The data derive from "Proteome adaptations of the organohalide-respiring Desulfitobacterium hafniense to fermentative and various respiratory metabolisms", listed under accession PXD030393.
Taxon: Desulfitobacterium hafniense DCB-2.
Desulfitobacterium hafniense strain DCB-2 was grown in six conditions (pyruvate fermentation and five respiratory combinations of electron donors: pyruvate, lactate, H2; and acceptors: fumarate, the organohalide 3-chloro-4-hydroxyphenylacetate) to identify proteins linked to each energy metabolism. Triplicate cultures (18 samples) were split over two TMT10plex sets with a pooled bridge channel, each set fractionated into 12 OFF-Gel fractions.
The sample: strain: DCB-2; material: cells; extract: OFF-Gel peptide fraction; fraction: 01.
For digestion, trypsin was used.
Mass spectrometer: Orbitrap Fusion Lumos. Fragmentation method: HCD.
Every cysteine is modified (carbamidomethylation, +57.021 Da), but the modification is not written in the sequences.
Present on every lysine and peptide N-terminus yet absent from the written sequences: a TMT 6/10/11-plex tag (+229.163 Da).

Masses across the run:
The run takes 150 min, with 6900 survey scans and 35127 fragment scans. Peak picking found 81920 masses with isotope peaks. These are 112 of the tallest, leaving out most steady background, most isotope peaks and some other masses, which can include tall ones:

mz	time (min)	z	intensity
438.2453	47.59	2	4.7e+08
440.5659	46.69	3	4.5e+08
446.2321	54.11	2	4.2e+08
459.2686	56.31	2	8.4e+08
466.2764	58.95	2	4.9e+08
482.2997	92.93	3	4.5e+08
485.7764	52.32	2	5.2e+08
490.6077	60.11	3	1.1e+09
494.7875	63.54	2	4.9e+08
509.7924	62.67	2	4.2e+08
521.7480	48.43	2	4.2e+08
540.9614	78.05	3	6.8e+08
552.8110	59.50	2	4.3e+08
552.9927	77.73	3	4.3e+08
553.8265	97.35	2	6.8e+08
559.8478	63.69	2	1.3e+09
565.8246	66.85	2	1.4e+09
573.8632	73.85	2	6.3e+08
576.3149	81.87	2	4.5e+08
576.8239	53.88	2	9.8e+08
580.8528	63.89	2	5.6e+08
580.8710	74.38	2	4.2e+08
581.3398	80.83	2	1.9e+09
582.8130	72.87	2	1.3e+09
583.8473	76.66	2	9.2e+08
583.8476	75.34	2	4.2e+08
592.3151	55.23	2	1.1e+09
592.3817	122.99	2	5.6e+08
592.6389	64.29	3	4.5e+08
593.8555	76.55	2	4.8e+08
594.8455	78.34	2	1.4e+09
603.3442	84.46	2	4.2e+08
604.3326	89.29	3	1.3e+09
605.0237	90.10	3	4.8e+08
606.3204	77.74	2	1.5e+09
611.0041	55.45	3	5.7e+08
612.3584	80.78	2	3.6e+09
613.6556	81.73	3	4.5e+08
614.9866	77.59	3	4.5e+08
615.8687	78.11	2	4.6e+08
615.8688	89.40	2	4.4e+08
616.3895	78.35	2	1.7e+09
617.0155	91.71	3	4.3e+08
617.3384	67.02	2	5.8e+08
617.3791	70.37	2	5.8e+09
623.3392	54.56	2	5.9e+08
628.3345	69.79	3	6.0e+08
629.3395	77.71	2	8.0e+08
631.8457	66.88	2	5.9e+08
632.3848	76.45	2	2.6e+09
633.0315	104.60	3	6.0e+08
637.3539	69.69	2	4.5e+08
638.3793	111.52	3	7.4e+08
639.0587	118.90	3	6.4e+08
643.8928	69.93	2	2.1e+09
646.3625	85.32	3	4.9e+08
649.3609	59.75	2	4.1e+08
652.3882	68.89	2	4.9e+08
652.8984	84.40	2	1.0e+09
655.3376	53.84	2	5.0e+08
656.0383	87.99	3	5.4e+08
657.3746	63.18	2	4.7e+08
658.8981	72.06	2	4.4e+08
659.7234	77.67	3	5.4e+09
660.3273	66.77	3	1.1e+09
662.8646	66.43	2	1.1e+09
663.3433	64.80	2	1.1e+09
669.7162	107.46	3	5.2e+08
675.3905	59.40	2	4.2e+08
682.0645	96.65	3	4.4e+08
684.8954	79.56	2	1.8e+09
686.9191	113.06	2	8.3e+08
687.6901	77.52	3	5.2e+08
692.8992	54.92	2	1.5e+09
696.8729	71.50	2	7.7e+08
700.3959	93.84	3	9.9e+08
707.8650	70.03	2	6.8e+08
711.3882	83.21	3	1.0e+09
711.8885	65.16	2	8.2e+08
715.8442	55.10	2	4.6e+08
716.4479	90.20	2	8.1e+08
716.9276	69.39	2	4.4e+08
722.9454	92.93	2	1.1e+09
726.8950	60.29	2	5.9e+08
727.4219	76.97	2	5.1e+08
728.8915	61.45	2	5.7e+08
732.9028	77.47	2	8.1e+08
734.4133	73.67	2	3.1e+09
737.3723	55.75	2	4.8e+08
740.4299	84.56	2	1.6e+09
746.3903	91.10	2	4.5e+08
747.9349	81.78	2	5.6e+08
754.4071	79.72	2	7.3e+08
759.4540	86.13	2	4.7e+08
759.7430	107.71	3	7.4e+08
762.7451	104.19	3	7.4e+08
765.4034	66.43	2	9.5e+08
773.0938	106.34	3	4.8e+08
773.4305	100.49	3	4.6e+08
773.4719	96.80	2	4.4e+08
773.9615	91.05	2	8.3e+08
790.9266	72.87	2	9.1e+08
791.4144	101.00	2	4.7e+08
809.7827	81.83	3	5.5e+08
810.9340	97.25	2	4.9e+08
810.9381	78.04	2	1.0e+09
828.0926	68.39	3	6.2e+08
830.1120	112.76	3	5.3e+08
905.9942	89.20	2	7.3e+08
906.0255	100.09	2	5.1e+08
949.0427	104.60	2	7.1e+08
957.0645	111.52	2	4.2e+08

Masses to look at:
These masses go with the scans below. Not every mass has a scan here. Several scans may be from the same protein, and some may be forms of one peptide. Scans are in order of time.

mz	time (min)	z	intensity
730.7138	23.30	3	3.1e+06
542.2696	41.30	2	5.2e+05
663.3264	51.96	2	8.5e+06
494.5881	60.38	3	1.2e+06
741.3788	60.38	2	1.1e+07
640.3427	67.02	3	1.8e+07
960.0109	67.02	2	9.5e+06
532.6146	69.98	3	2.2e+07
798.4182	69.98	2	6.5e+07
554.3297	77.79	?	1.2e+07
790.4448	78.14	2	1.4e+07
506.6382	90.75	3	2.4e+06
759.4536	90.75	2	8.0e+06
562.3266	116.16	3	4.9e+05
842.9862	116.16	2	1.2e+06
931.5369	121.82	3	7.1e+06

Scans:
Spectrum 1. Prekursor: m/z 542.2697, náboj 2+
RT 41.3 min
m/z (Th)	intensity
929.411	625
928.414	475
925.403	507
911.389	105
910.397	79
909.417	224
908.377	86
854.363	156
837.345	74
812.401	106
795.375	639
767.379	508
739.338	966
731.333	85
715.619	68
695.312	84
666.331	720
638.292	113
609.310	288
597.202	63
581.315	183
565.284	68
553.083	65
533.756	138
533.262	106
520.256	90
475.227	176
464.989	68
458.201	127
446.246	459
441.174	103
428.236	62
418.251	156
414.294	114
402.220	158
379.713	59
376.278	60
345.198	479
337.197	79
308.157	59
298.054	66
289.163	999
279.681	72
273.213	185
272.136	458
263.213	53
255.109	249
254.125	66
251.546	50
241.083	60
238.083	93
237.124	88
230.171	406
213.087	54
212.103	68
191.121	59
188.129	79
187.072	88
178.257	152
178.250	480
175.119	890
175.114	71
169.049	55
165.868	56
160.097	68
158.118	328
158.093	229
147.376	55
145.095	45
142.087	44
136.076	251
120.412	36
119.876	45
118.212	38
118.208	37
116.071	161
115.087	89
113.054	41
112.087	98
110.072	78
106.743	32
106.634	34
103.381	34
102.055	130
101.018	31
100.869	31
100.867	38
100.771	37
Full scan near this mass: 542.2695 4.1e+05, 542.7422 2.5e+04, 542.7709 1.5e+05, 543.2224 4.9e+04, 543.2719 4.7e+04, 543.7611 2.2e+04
Rank 1: DTYGENR
Match probability: 0.99
Other contenders: -
Source protein: Fumarate reductase/succinate dehydrogenase flavoprotein domain protein (Dhaf_0777, B8FWV5)
What each peak is:
Imm-E: 102.055
Imm-R-NH3: 112.087
Imm-Y: 136.076
y1-NH3: 158.093
y1: 175.119
GE internal: 187.072
intact tag: 230.171
y2-NH3: 272.136
y2: 289.163
b1: 345.198
a2: 418.251
b2-H2O: 428.236
b2: 446.246
y4-NH3: 458.201
y4: 475.227
p-H2O++: 533.262
p-NH3++: 533.756
a3: 581.315
b3: 609.310
y5: 638.292
b4: 666.331
y6: 739.338
a5: 767.379
b5: 795.375
b6: 909.417

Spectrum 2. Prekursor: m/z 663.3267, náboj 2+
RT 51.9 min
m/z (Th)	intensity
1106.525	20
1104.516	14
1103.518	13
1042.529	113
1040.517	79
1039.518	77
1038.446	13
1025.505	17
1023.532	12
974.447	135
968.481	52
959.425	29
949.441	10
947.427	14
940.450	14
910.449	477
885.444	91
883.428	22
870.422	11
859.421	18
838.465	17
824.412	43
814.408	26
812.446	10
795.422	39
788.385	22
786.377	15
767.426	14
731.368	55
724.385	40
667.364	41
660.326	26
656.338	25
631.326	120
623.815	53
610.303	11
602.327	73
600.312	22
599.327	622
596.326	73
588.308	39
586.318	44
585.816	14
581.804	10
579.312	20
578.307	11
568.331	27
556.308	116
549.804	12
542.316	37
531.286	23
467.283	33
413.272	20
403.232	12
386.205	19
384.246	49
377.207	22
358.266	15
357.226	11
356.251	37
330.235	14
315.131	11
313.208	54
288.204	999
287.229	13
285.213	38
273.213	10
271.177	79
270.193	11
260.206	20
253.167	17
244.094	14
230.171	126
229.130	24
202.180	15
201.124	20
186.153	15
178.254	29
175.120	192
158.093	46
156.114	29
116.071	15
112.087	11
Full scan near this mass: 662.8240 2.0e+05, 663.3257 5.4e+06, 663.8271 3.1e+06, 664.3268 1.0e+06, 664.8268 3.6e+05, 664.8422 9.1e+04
Rank 1: M[Oxidation]AM[Oxidation]EAGADLR
Match probability: 0.99
Other contenders: -
Source protein: Fumarate reductase/succinate dehydrogenase flavoprotein domain protein (Dhaf_0777, B8FWV5)
What each peak is:
Imm-R-NH3: 112.087
y1-NH3: 158.093
y1: 175.120
intact tag: 230.171
GAD internal: 244.094
y2-H2O: 270.193
y2-NH3: 271.177
y2: 288.204
AGAD internal: 315.131
b1: 377.207
b2-CH4SO: 384.246
y3-NH3: 386.205
y3: 403.232
y5: 531.286
y6: 602.327
p-CH4SO++: 631.326
b4-CH4SO: 660.326
y7: 731.368
b6-CH4SO: 788.385
y8-CH4SO: 814.408
b7-CH4SO: 859.421
y9-CH4SO: 885.444
y9: 949.441
b8-CH4SO: 974.447
b8: 1038.446

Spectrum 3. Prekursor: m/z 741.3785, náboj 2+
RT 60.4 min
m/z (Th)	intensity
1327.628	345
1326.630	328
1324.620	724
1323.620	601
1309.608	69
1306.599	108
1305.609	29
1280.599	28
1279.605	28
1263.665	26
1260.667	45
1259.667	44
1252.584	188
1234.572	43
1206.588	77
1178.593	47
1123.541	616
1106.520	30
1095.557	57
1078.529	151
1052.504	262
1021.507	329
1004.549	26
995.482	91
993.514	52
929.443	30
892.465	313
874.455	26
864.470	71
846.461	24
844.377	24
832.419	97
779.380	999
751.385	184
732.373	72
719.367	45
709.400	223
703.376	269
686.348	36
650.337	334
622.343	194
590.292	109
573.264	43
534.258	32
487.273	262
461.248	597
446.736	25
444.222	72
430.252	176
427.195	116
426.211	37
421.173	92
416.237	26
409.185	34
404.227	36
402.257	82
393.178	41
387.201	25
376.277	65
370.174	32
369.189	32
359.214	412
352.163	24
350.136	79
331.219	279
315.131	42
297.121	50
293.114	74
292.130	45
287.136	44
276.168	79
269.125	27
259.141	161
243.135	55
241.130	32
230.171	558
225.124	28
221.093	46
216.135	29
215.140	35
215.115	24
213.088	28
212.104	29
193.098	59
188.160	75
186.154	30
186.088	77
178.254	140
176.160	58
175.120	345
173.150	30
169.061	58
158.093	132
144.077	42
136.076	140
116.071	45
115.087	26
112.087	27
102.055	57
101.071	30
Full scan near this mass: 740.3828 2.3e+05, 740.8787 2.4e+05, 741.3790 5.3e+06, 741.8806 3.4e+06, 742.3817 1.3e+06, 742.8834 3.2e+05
Rank 1: EAGYEIEGQTR
Match probability: 0.99
Other contenders: -
Source protein: Bifunctional ligase/repressor BirA (birA, B8FZE4)
What each peak is:
Imm-Q: 101.071
Imm-E: 102.055
Imm-R-NH3: 112.087
Imm-Y: 136.076
y1-NH3: 158.093
y1: 175.120
GQ internal: 186.088
GY-CO internal: 193.098
EI-CO internal: 215.140
GY internal: 221.093
EI-H2O internal: 225.124
intact tag: 230.171
EI internal: 243.135
y2-NH3: 259.141
y2: 276.168
y5-NH3++: 287.136
AGY internal: 292.130
YE internal: 293.114
EGQ-H2O internal: 297.121
EGQ internal: 315.131
a1: 331.219
GYE internal: 350.136
b1: 359.214
y3-NH3: 387.201
a2: 402.257
y3: 404.227
AGYE internal: 421.173
b2: 430.252
y4-NH3: 444.222
y4: 461.248
b3: 487.273
y5-NH3: 573.264
y5: 590.292
a4: 622.343
b4: 650.337
y6-NH3: 686.348
y6: 703.376
p-H2O++: 732.373
a5: 751.385
b5: 779.380
y7: 832.419
a6: 864.470
b6-H2O: 874.455
b6: 892.465
a7: 993.514
y8: 995.482
b7: 1021.507
y9: 1052.504
b8: 1078.529
y10-NH3: 1106.520
y10: 1123.541
a9: 1178.593
b9: 1206.588

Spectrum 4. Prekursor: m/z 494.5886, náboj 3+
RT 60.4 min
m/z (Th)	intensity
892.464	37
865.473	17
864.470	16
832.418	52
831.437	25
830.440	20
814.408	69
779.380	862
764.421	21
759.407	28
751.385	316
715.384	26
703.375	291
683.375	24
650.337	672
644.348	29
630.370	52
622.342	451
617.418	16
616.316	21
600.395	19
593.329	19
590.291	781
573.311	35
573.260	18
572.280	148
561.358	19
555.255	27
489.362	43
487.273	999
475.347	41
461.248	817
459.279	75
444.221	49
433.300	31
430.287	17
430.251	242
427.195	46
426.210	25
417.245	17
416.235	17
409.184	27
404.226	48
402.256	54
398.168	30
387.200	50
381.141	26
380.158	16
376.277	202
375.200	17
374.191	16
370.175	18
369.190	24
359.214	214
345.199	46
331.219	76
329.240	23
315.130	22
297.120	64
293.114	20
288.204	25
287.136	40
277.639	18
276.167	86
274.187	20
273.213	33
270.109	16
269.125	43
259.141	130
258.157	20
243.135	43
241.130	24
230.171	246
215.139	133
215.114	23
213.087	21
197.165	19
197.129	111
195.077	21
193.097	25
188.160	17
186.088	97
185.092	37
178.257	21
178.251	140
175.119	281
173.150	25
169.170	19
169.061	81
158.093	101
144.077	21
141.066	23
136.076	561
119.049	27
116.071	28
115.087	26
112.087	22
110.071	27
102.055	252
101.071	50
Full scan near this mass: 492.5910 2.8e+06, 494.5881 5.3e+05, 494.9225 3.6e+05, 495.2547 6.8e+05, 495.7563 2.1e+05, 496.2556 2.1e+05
Same neutral mass as scan 3, in a different charge state and at about the same time. Recurring here: scan 3's b6, y1, y2, y3, y4, y5, y6 and y7.
Rank 1: EAGYEIEGQTR
Match probability: 0.99
Other contenders: -
Source protein: Bifunctional ligase/repressor BirA (birA, B8FZE4)
What each peak is:
Imm-Q: 101.071
Imm-E: 102.055
Imm-R-NH3: 112.087
Imm-Y: 136.076
y1-NH3: 158.093
y1: 175.119
GQ internal: 186.088
EI-CO internal: 215.139
intact tag: 230.171
EI internal: 243.135
y2-H2O: 258.157
y2-NH3: 259.141
y2: 276.167
y5-NH3++: 287.136
YE internal: 293.114
EGQ-H2O internal: 297.120
EGQ internal: 315.130
a1: 331.219
b1: 359.214
y3-NH3: 387.200
a2: 402.256
y3: 404.226
b2: 430.251
y4-NH3: 444.221
a3: 459.279
y4: 461.248
b3: 487.273
y5-H2O: 572.280
y5-NH3: 573.260
y5: 590.291
a4: 622.342
b4: 650.337
y6: 703.375
a5: 751.385
b5: 779.380
y7-H2O: 814.408
y7: 832.418
a6: 864.470
a6 13C: 865.473
b6: 892.464

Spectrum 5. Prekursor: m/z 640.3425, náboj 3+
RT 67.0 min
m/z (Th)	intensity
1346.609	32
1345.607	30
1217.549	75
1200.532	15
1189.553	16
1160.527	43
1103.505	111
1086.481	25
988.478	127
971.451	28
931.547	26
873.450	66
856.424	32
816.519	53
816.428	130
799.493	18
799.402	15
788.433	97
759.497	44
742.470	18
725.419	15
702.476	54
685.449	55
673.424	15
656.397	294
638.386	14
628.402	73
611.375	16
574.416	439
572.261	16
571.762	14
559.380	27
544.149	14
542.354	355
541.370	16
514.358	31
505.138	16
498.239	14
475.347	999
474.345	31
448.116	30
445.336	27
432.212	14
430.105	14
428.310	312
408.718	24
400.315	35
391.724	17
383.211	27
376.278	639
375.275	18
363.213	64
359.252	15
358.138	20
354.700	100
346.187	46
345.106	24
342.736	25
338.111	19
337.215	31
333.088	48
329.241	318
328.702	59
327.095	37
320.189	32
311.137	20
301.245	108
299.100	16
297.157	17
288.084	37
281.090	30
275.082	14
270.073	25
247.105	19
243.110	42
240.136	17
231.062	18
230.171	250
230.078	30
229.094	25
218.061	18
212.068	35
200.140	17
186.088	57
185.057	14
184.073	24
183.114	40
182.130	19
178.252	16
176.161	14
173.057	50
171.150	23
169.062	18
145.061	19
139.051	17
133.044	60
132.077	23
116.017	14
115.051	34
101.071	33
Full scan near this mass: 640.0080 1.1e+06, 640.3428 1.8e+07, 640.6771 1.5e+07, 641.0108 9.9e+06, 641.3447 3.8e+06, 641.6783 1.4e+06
Rank 1: VVNNCGDDGGQVVK
Match probability: 0.99
Other contenders: -
Source protein: Histidine triad (HIT) protein (Dhaf_4293, B8FUM8)
What each peak is:
Imm-Q: 101.071
GG internal: 115.051
Imm-C(cam): 133.044
GD-CO internal: 145.061
GD internal: 173.057
GQ internal: 186.088
CG internal: 218.061
NN internal: 229.094
DGG internal: 230.078
intact tag: 230.171
DD internal: 231.062
GGQ internal: 243.110
NC internal: 275.082
GDD internal: 288.084
a1: 301.245
b1: 329.241
CGD internal: 333.088
GDDG internal: 345.106
DGGQ internal: 358.138
y1-NH3: 359.252
y1: 376.278
a2: 400.315
b2: 428.310
CGDD internal: 448.116
y2: 475.347
a3: 514.358
b3: 542.354
y3: 574.416
a4: 628.402
b4-H2O: 638.386
b4: 656.397
y4-NH3: 685.449
y4: 702.476
y5-NH3: 742.470
y5: 759.497
a5: 788.433
b5-NH3: 799.402
y6-NH3: 799.493
b5: 816.428
y6: 816.519
b6-NH3: 856.424
b6: 873.450
y7: 931.547
b7-NH3: 971.451
b7: 988.478
b8-NH3: 1086.481
b8: 1103.505
b9: 1160.527
a10: 1189.553
b10-NH3: 1200.532
b10: 1217.549
b11: 1345.607
b11 13C: 1346.609

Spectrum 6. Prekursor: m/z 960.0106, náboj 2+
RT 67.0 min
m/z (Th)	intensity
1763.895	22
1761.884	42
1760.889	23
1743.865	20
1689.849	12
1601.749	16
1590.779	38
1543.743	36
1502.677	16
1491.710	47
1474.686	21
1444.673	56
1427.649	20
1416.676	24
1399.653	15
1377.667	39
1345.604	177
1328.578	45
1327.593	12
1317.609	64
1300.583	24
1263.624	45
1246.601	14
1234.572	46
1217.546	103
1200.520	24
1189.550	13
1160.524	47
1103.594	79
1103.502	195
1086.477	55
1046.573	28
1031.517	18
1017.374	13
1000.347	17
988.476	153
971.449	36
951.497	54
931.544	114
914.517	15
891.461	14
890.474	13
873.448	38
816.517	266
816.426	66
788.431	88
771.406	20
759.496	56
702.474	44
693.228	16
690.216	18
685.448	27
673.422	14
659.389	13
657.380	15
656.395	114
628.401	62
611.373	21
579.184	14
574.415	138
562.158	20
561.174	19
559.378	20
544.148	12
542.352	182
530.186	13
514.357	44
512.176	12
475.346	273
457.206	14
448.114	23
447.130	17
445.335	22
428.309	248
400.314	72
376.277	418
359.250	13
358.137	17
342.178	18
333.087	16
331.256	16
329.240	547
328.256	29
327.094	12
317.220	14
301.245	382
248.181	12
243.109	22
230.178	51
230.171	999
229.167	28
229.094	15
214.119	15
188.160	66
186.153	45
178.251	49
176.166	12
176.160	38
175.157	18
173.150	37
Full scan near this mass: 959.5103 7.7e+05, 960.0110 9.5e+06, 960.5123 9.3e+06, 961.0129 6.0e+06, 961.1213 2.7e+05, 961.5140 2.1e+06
The same neutral mass as scan 5, in a different charge state and at about the same time. Recurring here: scan 5's b11, y1, y2, y3, y4, y5, y6 and y7.
Rank 1: VVNNCGDDGGQVVK
Match probability: 0.99
Other contenders: -
Source protein: Histidine triad (HIT) protein (Dhaf_4293, B8FUM8)
What each peak is:
VN internal: 214.119
NN internal: 229.094
intact tag: 230.171
GGQ internal: 243.109
a1: 301.245
b1: 329.240
CGD internal: 333.087
GGQV internal: 342.178
DGGQ internal: 358.137
y1-NH3: 359.250
y1: 376.277
a2: 400.314
b2: 428.309
NCGD internal: 447.130
CGDD internal: 448.114
y2: 475.346
a3: 514.357
b3: 542.352
y3: 574.415
a4: 628.401
b4: 656.395
y4-NH3: 685.448
y4: 702.474
y5: 759.496
a5: 788.431
b5: 816.426
y6: 816.517
b6: 873.448
y7-NH3: 914.517
y7: 931.544
p-NH3++: 951.497
b7-NH3: 971.449
b7: 988.476
y8: 1046.573
b8-NH3: 1086.477
b8: 1103.502
y9: 1103.594
b9: 1160.524
a10: 1189.550
b10-NH3: 1200.520
b10: 1217.546
y10-NH3: 1246.601
y10: 1263.624
a11: 1317.609
b11-H2O: 1327.593
b11-NH3: 1328.578
b11: 1345.604
y11: 1377.667
a12: 1416.676
b12-NH3: 1427.649
b12: 1444.673
y12-NH3: 1474.686
y12: 1491.710
b13: 1543.743
y13: 1590.779

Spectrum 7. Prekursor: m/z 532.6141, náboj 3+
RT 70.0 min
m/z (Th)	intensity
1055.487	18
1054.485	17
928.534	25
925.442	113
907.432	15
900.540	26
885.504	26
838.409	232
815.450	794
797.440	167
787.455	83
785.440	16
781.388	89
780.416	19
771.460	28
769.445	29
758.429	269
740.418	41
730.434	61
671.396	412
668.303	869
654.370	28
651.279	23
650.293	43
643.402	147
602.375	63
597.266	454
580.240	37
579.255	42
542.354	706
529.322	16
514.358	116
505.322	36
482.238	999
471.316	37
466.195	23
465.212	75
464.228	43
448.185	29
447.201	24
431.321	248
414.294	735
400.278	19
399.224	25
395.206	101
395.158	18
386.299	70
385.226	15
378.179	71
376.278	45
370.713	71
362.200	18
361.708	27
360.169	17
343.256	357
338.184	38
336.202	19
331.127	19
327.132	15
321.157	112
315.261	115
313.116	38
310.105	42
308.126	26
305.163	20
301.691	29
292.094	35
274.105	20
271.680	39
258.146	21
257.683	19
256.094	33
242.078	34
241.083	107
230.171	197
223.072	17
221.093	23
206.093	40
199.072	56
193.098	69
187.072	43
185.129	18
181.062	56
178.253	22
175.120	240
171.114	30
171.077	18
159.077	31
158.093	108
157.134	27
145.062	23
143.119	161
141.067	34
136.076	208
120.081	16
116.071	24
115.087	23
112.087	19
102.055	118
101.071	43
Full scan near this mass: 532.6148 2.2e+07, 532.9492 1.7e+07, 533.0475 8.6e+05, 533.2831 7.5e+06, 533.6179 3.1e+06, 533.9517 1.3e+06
Rank 1: LAQESGIADSGYR
Match probability: 0.99
Other contenders: -
Source protein: Histidine triad (HIT) protein (Dhaf_4293, B8FUM8)
What each peak is:
Imm-Q: 101.071
Imm-E: 102.055
Imm-R-NH3: 112.087
Imm-Y: 136.076
GI-CO internal: 143.119
SG internal: 145.062
IA-CO internal: 157.134
y1-NH3: 158.093
AD-CO internal: 159.077
GI internal: 171.114
y1: 175.120
IA internal: 185.129
AD internal: 187.072
GY-CO internal: 193.098
GY internal: 221.093
intact tag: 230.171
ESG-H2O internal: 256.094
SGI internal: 258.146
ESG internal: 274.105
SGY internal: 308.126
a1: 315.261
y2-NH3: 321.157
ADSG internal: 331.127
y2: 338.184
b1: 343.256
y3-NH3: 378.179
a2: 386.299
y3: 395.206
b2: 414.294
y4-H2O: 464.228
y4-NH3: 465.212
y4: 482.238
a3: 514.358
b3: 542.354
y5-H2O: 579.255
y5-NH3: 580.240
y5: 597.266
a4: 643.402
y6-H2O: 650.293
y6-NH3: 651.279
b4-NH3: 654.370
y6: 668.303
b4: 671.396
a5: 730.434
b5-H2O: 740.418
b5: 758.429
y7: 781.388
a6: 787.455
b6-H2O: 797.440
b6: 815.450
y8: 838.409
a7: 900.540
y9-H2O: 907.432
y9: 925.442
b7: 928.534
y10: 1054.485
y10 13C: 1055.487

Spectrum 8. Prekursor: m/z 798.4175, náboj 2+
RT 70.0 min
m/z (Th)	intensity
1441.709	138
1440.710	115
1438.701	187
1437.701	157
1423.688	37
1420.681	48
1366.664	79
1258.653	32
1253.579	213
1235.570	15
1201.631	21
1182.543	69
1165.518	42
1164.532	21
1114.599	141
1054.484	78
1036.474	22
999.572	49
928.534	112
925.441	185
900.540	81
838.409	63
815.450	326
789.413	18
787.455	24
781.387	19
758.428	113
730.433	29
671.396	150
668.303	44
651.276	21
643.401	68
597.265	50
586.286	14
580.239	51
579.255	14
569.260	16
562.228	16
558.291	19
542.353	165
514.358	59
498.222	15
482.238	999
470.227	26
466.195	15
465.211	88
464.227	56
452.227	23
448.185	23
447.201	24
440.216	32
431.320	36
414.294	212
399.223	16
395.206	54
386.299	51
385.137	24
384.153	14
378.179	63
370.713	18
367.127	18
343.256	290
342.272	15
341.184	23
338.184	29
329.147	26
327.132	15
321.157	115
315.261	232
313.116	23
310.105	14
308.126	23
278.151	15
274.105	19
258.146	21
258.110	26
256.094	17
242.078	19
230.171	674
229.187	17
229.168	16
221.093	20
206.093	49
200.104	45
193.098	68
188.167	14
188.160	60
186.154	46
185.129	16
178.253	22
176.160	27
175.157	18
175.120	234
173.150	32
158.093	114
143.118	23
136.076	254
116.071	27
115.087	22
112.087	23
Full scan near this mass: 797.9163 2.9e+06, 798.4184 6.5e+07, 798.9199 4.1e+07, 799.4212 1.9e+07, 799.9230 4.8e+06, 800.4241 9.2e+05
Same neutral mass as scan 7, in a different charge state and at about the same time. Recurring here: that scan's y3, y4, y5, y6, y7, y8, y9 and y10.
Rank 1: LAQESGIADSGYR
Match probability: 0.99
Other contenders: -
Source protein: Histidine triad (HIT) protein (Dhaf_4293, B8FUM8)
What each peak is:
Imm-R-NH3: 112.087
Imm-Y: 136.076
y1-NH3: 158.093
y1: 175.120
IA internal: 185.129
GY-CO internal: 193.098
AQ internal: 200.104
GY internal: 221.093
intact tag: 230.171
ESG-H2O internal: 256.094
QE internal: 258.110
SGI internal: 258.146
ESG internal: 274.105
SGY internal: 308.126
a1: 315.261
y2-NH3: 321.157
AQE internal: 329.147
y2: 338.184
b1: 343.256
y3-NH3: 378.179
a2: 386.299
y3: 395.206
b2: 414.294
y4-H2O: 464.227
y4-NH3: 465.211
y4: 482.238
a3: 514.358
b3: 542.353
y5-H2O: 579.255
y5-NH3: 580.239
y5: 597.265
a4: 643.401
y6-NH3: 651.276
y6: 668.303
b4: 671.396
a5: 730.433
b5: 758.428
y7: 781.387
a6: 787.455
p-H2O++: 789.413
b6: 815.450
y8: 838.409
a7: 900.540
y9: 925.441
b7: 928.534
b8: 999.572
y10-H2O: 1036.474
y10: 1054.484
b9: 1114.599
y11-H2O: 1164.532
y11-NH3: 1165.518
y11: 1182.543
b10: 1201.631
y12-H2O: 1235.570
y12: 1253.579
b11: 1258.653

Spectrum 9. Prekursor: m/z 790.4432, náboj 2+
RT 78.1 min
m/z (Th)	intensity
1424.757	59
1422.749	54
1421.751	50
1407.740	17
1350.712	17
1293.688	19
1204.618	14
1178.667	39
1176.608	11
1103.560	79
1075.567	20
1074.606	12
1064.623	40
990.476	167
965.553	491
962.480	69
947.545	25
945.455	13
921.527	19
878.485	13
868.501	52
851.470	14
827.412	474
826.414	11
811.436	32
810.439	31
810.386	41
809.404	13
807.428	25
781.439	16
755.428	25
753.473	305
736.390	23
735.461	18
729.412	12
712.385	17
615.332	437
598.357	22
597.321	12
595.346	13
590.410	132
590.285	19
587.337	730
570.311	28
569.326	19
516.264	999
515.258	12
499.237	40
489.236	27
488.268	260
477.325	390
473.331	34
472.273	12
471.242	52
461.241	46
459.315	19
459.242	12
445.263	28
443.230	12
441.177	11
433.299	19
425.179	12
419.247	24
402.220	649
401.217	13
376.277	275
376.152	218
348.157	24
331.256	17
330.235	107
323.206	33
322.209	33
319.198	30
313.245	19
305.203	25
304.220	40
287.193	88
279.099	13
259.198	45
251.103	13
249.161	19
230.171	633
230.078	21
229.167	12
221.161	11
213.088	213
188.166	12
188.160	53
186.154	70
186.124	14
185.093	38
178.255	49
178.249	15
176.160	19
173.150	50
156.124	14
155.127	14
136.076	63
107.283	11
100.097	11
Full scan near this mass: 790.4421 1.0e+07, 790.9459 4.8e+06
Rank 1: GDNVPDYITK
Match probability: 0.99
Other contenders: -
Source protein: Fumarate reductase/succinate dehydrogenase flavoprotein domain protein (Dhaf_0777, B8FWV5)
What each peak is:
Imm-Y: 136.076
PD-CO internal: 185.093
PD internal: 213.088
DN internal: 230.078
intact tag: 230.171
DY-CO internal: 251.103
a1: 259.198
DY internal: 279.099
b1: 287.193
PDY internal: 376.152
y1: 376.277
b2: 402.220
y2-H2O: 459.315
y2: 477.325
a3: 488.268
PDYI internal: 489.236
b3-NH3: 499.237
b3: 516.264
a4: 587.337
PDYIT internal: 590.285
y3: 590.410
b4-H2O: 597.321
b4: 615.332
b5: 712.385
y4-H2O: 735.461
y4: 753.473
p-H2O++: 781.439
b6-H2O: 809.404
b6-NH3: 810.386
b6: 827.412
y5-NH3: 851.470
y5: 868.501
y6-H2O: 947.545
a7: 962.480
y6: 965.553
b7: 990.476
y7: 1064.623
a8: 1075.567
b8: 1103.560
a9: 1176.608
y8: 1178.667
b9: 1204.618
y9: 1293.688

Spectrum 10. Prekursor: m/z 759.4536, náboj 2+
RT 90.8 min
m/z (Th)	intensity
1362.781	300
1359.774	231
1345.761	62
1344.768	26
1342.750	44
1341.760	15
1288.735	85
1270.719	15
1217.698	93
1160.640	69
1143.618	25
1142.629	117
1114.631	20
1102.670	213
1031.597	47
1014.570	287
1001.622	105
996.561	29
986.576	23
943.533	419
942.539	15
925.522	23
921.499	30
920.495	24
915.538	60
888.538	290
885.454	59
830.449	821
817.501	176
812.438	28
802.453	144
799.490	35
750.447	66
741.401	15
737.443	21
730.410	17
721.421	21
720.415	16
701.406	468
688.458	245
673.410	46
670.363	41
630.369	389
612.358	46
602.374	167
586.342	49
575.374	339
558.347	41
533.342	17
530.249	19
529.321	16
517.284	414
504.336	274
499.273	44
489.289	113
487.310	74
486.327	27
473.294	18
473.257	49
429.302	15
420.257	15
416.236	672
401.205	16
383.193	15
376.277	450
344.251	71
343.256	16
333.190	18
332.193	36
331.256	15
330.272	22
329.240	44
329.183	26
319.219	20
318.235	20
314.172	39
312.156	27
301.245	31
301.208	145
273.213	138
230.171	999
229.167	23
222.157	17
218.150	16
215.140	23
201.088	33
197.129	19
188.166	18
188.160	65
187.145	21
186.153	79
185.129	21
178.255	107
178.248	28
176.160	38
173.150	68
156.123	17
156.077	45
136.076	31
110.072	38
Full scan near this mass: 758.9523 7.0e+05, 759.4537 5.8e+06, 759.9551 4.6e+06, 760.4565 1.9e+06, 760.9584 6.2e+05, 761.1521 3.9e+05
Rank 1: ADTLAELAQK
Match probability: 0.99
Other contenders: -
Source protein: Fumarate reductase/succinate dehydrogenase flavoprotein domain protein (Dhaf_0777, B8FWV5)
What each peak is:
LA internal: 185.129
TL-CO internal: 187.145
TL-H2O internal: 197.129
AE internal: 201.088
TL internal: 215.140
intact tag: 230.171
a1: 273.213
b1: 301.208
LAE internal: 314.172
y1: 376.277
DTLA internal: 401.205
b2: 416.236
y2-H2O: 486.327
y2-NH3: 487.310
a3: 489.289
b3-H2O: 499.273
y2: 504.336
b3: 517.284
y3-NH3: 558.347
y3: 575.374
a4: 602.374
b4-H2O: 612.358
b4: 630.369
a5: 673.410
y4: 688.458
b5: 701.406
p-H2O++: 750.447
y5-H2O: 799.490
a6: 802.453
b6-H2O: 812.438
y5: 817.501
b6: 830.449
y6: 888.538
a7: 915.538
b7-H2O: 925.522
b7: 943.533
a8: 986.576
b8-H2O: 996.561
y7: 1001.622
b8: 1014.570
y8: 1102.670
a9: 1114.631
b9: 1142.629
y9: 1217.698

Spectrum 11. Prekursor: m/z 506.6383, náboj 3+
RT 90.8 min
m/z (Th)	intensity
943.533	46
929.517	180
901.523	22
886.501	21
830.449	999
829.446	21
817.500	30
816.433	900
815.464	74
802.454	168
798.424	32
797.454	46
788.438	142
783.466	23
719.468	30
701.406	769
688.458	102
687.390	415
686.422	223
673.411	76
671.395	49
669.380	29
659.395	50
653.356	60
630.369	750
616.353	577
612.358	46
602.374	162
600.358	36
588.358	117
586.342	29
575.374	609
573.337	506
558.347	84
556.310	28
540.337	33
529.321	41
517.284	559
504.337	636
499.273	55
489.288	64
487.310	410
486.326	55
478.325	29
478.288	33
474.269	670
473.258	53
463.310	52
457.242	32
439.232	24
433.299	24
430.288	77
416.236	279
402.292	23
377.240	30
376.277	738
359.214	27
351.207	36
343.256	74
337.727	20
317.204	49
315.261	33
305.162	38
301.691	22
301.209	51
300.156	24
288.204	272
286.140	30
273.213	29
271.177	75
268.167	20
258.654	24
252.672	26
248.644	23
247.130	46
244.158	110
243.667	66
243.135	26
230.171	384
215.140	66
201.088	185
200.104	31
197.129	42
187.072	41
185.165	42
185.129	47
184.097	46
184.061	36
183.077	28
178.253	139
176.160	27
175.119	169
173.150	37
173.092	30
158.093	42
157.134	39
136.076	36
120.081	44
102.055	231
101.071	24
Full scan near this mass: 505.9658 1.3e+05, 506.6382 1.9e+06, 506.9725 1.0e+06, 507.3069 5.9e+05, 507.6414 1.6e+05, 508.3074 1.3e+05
Same neutral mass as scan 10, in a different charge state and at about the same time. Recurring here: that scan's b5, b6, b7, y1, y2, y3, y4 and y5.
Rank 1: ADTLAELAQK
Match probability: 0.99
Other contenders: -
Source protein: Fumarate reductase/succinate dehydrogenase flavoprotein domain protein (Dhaf_0777, B8FWV5)
What each peak is:
Imm-Q: 101.071
Imm-E: 102.055
LA-CO internal: 157.134
AE-CO internal: 173.092
AE-H2O internal: 183.077
LA internal: 185.129
TL-H2O internal: 197.129
AQ internal: 200.104
AE internal: 201.088
TL internal: 215.140
intact tag: 230.171
EL internal: 243.135
y2-NH3++: 244.158
y2++: 252.672
a1: 273.213
b1: 301.209
y1: 376.277
b2: 416.236
y2-H2O: 486.326
y2-NH3: 487.310
a3: 489.288
b3-H2O: 499.273
y2: 504.337
b3: 517.284
y3-NH3: 558.347
y3: 575.374
a4: 602.374
b4-H2O: 612.358
b4: 630.369
a5: 673.411
y4: 688.458
b5: 701.406
a6: 802.454
y5: 817.500
b6: 830.449
b7: 943.533

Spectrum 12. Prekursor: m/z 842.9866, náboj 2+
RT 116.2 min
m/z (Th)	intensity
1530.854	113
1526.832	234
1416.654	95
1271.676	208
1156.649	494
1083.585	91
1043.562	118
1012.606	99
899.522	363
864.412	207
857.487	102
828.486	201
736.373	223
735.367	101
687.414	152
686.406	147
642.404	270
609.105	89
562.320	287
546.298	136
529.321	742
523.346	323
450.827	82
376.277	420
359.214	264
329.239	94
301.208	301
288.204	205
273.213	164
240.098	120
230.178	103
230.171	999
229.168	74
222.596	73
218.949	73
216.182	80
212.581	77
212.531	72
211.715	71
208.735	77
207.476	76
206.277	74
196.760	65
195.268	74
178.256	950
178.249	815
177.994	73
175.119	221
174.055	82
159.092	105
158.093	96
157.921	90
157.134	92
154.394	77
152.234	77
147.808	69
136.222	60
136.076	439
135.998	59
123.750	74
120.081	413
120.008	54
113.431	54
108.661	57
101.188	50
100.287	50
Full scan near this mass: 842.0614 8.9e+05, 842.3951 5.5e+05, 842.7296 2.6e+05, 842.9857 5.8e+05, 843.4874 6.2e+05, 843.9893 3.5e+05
Rank 1: ALDLWALQQELR
Match probability: 0.99
Other contenders: -
Source protein: Bifunctional ligase/repressor BirA (birA, B8FZE4)
What each peak is:
y1-NH3: 158.093
Imm-W: 159.092
y1: 175.119
intact tag: 230.171
a1: 273.213
y2: 288.204
b1: 301.208
b3: 529.321
b4: 642.404
b5: 828.486
y7: 857.487
b6: 899.522
b7: 1012.606
y8: 1043.562
y9: 1156.649
y10: 1271.676

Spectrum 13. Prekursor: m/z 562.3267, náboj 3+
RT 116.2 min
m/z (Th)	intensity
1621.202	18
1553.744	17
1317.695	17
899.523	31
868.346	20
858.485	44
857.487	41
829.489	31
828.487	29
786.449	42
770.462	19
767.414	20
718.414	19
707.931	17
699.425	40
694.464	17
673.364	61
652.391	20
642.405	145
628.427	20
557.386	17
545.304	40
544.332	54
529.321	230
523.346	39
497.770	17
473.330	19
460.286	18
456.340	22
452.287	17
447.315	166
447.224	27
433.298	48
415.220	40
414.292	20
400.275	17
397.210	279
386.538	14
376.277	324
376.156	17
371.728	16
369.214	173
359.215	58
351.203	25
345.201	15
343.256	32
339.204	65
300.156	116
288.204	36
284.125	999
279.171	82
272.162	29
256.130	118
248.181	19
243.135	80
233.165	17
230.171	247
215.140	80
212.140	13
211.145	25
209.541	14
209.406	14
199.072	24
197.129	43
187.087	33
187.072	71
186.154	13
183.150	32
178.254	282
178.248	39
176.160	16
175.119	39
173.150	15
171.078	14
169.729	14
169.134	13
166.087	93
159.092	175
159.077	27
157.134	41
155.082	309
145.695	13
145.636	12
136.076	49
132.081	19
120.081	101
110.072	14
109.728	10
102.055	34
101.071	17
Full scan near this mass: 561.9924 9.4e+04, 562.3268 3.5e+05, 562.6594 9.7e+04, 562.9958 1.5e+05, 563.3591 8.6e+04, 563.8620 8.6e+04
The same neutral mass as scan 12, in a different charge state and at about the same time. Recurring here: scan 12's b3, b4, b5, b6, y1, y2 and y7.
Rank 1: ALDLWALQQELR
Match probability: 0.99
Other contenders: -
Source protein: Bifunctional ligase/repressor BirA (birA, B8FZE4)
What each peak is:
Imm-Q: 101.071
Imm-E: 102.055
Imm-W: 159.092
y1: 175.119
intact tag: 230.171
y2: 288.204
b2: 414.292
b3: 529.321
y4: 545.304
b4: 642.405
y5: 673.364
y6: 786.449
b5: 828.487
b5 13C: 829.489
y7: 857.487
y7 13C: 858.485
b6: 899.523

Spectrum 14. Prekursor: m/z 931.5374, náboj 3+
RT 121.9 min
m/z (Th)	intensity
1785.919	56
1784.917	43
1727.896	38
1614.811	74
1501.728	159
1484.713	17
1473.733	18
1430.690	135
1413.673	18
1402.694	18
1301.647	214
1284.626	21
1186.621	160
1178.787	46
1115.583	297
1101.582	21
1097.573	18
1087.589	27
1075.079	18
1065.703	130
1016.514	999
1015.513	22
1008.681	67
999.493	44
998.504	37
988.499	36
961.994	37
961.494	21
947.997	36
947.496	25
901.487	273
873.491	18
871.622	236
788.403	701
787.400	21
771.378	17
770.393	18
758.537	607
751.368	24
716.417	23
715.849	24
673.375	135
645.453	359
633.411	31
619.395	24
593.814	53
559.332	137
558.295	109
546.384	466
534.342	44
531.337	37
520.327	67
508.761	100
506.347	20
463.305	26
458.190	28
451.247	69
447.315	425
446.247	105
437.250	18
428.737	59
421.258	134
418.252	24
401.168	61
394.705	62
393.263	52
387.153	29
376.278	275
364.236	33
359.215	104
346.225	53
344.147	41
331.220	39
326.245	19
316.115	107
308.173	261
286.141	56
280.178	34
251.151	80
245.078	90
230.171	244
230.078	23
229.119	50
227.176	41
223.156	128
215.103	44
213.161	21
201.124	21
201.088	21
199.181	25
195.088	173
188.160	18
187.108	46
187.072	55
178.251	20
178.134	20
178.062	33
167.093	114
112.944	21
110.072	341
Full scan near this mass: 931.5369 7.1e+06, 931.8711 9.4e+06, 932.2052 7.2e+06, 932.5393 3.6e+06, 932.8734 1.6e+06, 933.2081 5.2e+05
Rank 1: ESLNDIDVADEALLGHILVVAK
Match probability: 0.99
Other contenders: -
Source protein: Histidine triad (HIT) protein (Dhaf_4293, B8FUM8)
What each peak is:
Imm-H: 110.072
GH-CO internal: 167.093
AD internal: 187.072
DV-CO internal: 187.108
GH internal: 195.088
LL-CO internal: 199.181
EA internal: 201.088
SL internal: 201.124
LV internal: 213.161
DV internal: 215.103
HI-CO internal: 223.156
LL internal: 227.176
DI internal: 229.119
ND internal: 230.078
intact tag: 230.171
DE internal: 245.078
HI internal: 251.151
DVA internal: 286.141
LGH internal: 308.173
ADE internal: 316.115
ILV internal: 326.245
a1: 331.220
DID internal: 344.147
b1: 359.215
HIL internal: 364.236
y1: 376.278
ADEA internal: 387.153
DVAD internal: 401.168
a2: 418.252
LLGH internal: 421.258
b2: 446.247
y2: 447.315
NDID internal: 458.190
HILV internal: 463.305
a3: 531.337
y3: 546.384
b3: 559.332
y4: 645.453
b4: 673.375
y5: 758.537
b5-H2O: 770.393
b5-NH3: 771.378
b5: 788.403
y6: 871.622
a6: 873.491
b6: 901.487
b16++: 961.494
b16++ 13C: 961.994
b7-H2O: 998.504
b7-NH3: 999.493
y7: 1008.681
b7: 1016.514
y8: 1065.703
a8: 1087.589
b8-H2O: 1097.573
b8: 1115.583
y9: 1178.787
b9: 1186.621
b10-NH3: 1284.626
b10: 1301.647
a11: 1402.694
b11-NH3: 1413.673
b11: 1430.690
a12: 1473.733
b12-NH3: 1484.713
b12: 1501.728
b13: 1614.811
b14: 1727.896
b15: 1784.917
b15 13C: 1785.919

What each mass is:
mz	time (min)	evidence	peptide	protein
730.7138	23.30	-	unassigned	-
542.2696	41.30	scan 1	DTYGENR	Fumarate reductase/succinate dehydrogenase flavoprotein domain protein (B8FWV5)
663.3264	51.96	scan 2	M[Oxidation]AM[Oxidation]EAGADLR	Fumarate reductase/succinate dehydrogenase flavoprotein domain protein (B8FWV5)
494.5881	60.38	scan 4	EAGYEIEGQTR	birA
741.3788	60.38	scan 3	EAGYEIEGQTR	birA
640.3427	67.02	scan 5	VVNNCGDDGGQVVK	Histidine triad (HIT) protein (B8FUM8)
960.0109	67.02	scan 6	VVNNCGDDGGQVVK	Histidine triad (HIT) protein (B8FUM8)
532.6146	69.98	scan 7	LAQESGIADSGYR	Histidine triad (HIT) protein (B8FUM8)
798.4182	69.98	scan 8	LAQESGIADSGYR	Histidine triad (HIT) protein (B8FUM8)
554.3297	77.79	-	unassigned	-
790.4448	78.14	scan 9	GDNVPDYITK	Fumarate reductase/succinate dehydrogenase flavoprotein domain protein (B8FWV5)
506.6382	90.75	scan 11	ADTLAELAQK	Fumarate reductase/succinate dehydrogenase flavoprotein domain protein (B8FWV5)
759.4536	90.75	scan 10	ADTLAELAQK	Fumarate reductase/succinate dehydrogenase flavoprotein domain protein (B8FWV5)
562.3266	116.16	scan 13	ALDLWALQQELR	birA
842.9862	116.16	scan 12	ALDLWALQQELR	birA
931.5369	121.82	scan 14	ESLNDIDVADEALLGHILVVAK	Histidine triad (HIT) protein (B8FUM8)

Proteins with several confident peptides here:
- Scans 1, 2, 9, 10 and 11: 4 peptides of Fumarate reductase/succinate dehydrogenase flavoprotein domain protein (Dhaf_0777, B8FWV5). These scans cover residues 286-295, 374-380 and 405-424 of its 566 residues.
- Scans 3, 4, 12 and 13: 2 peptides of Bifunctional ligase/repressor BirA (birA, B8FZE4). These scans cover residues 42-52 and 63-74 of its 326 residues.
- Scans 5, 6, 7, 8 and 14: 3 peptides of Histidine triad (HIT) protein (Dhaf_4293, B8FUM8). These scans cover residues 48-69 and 71-97 of its 114 residues.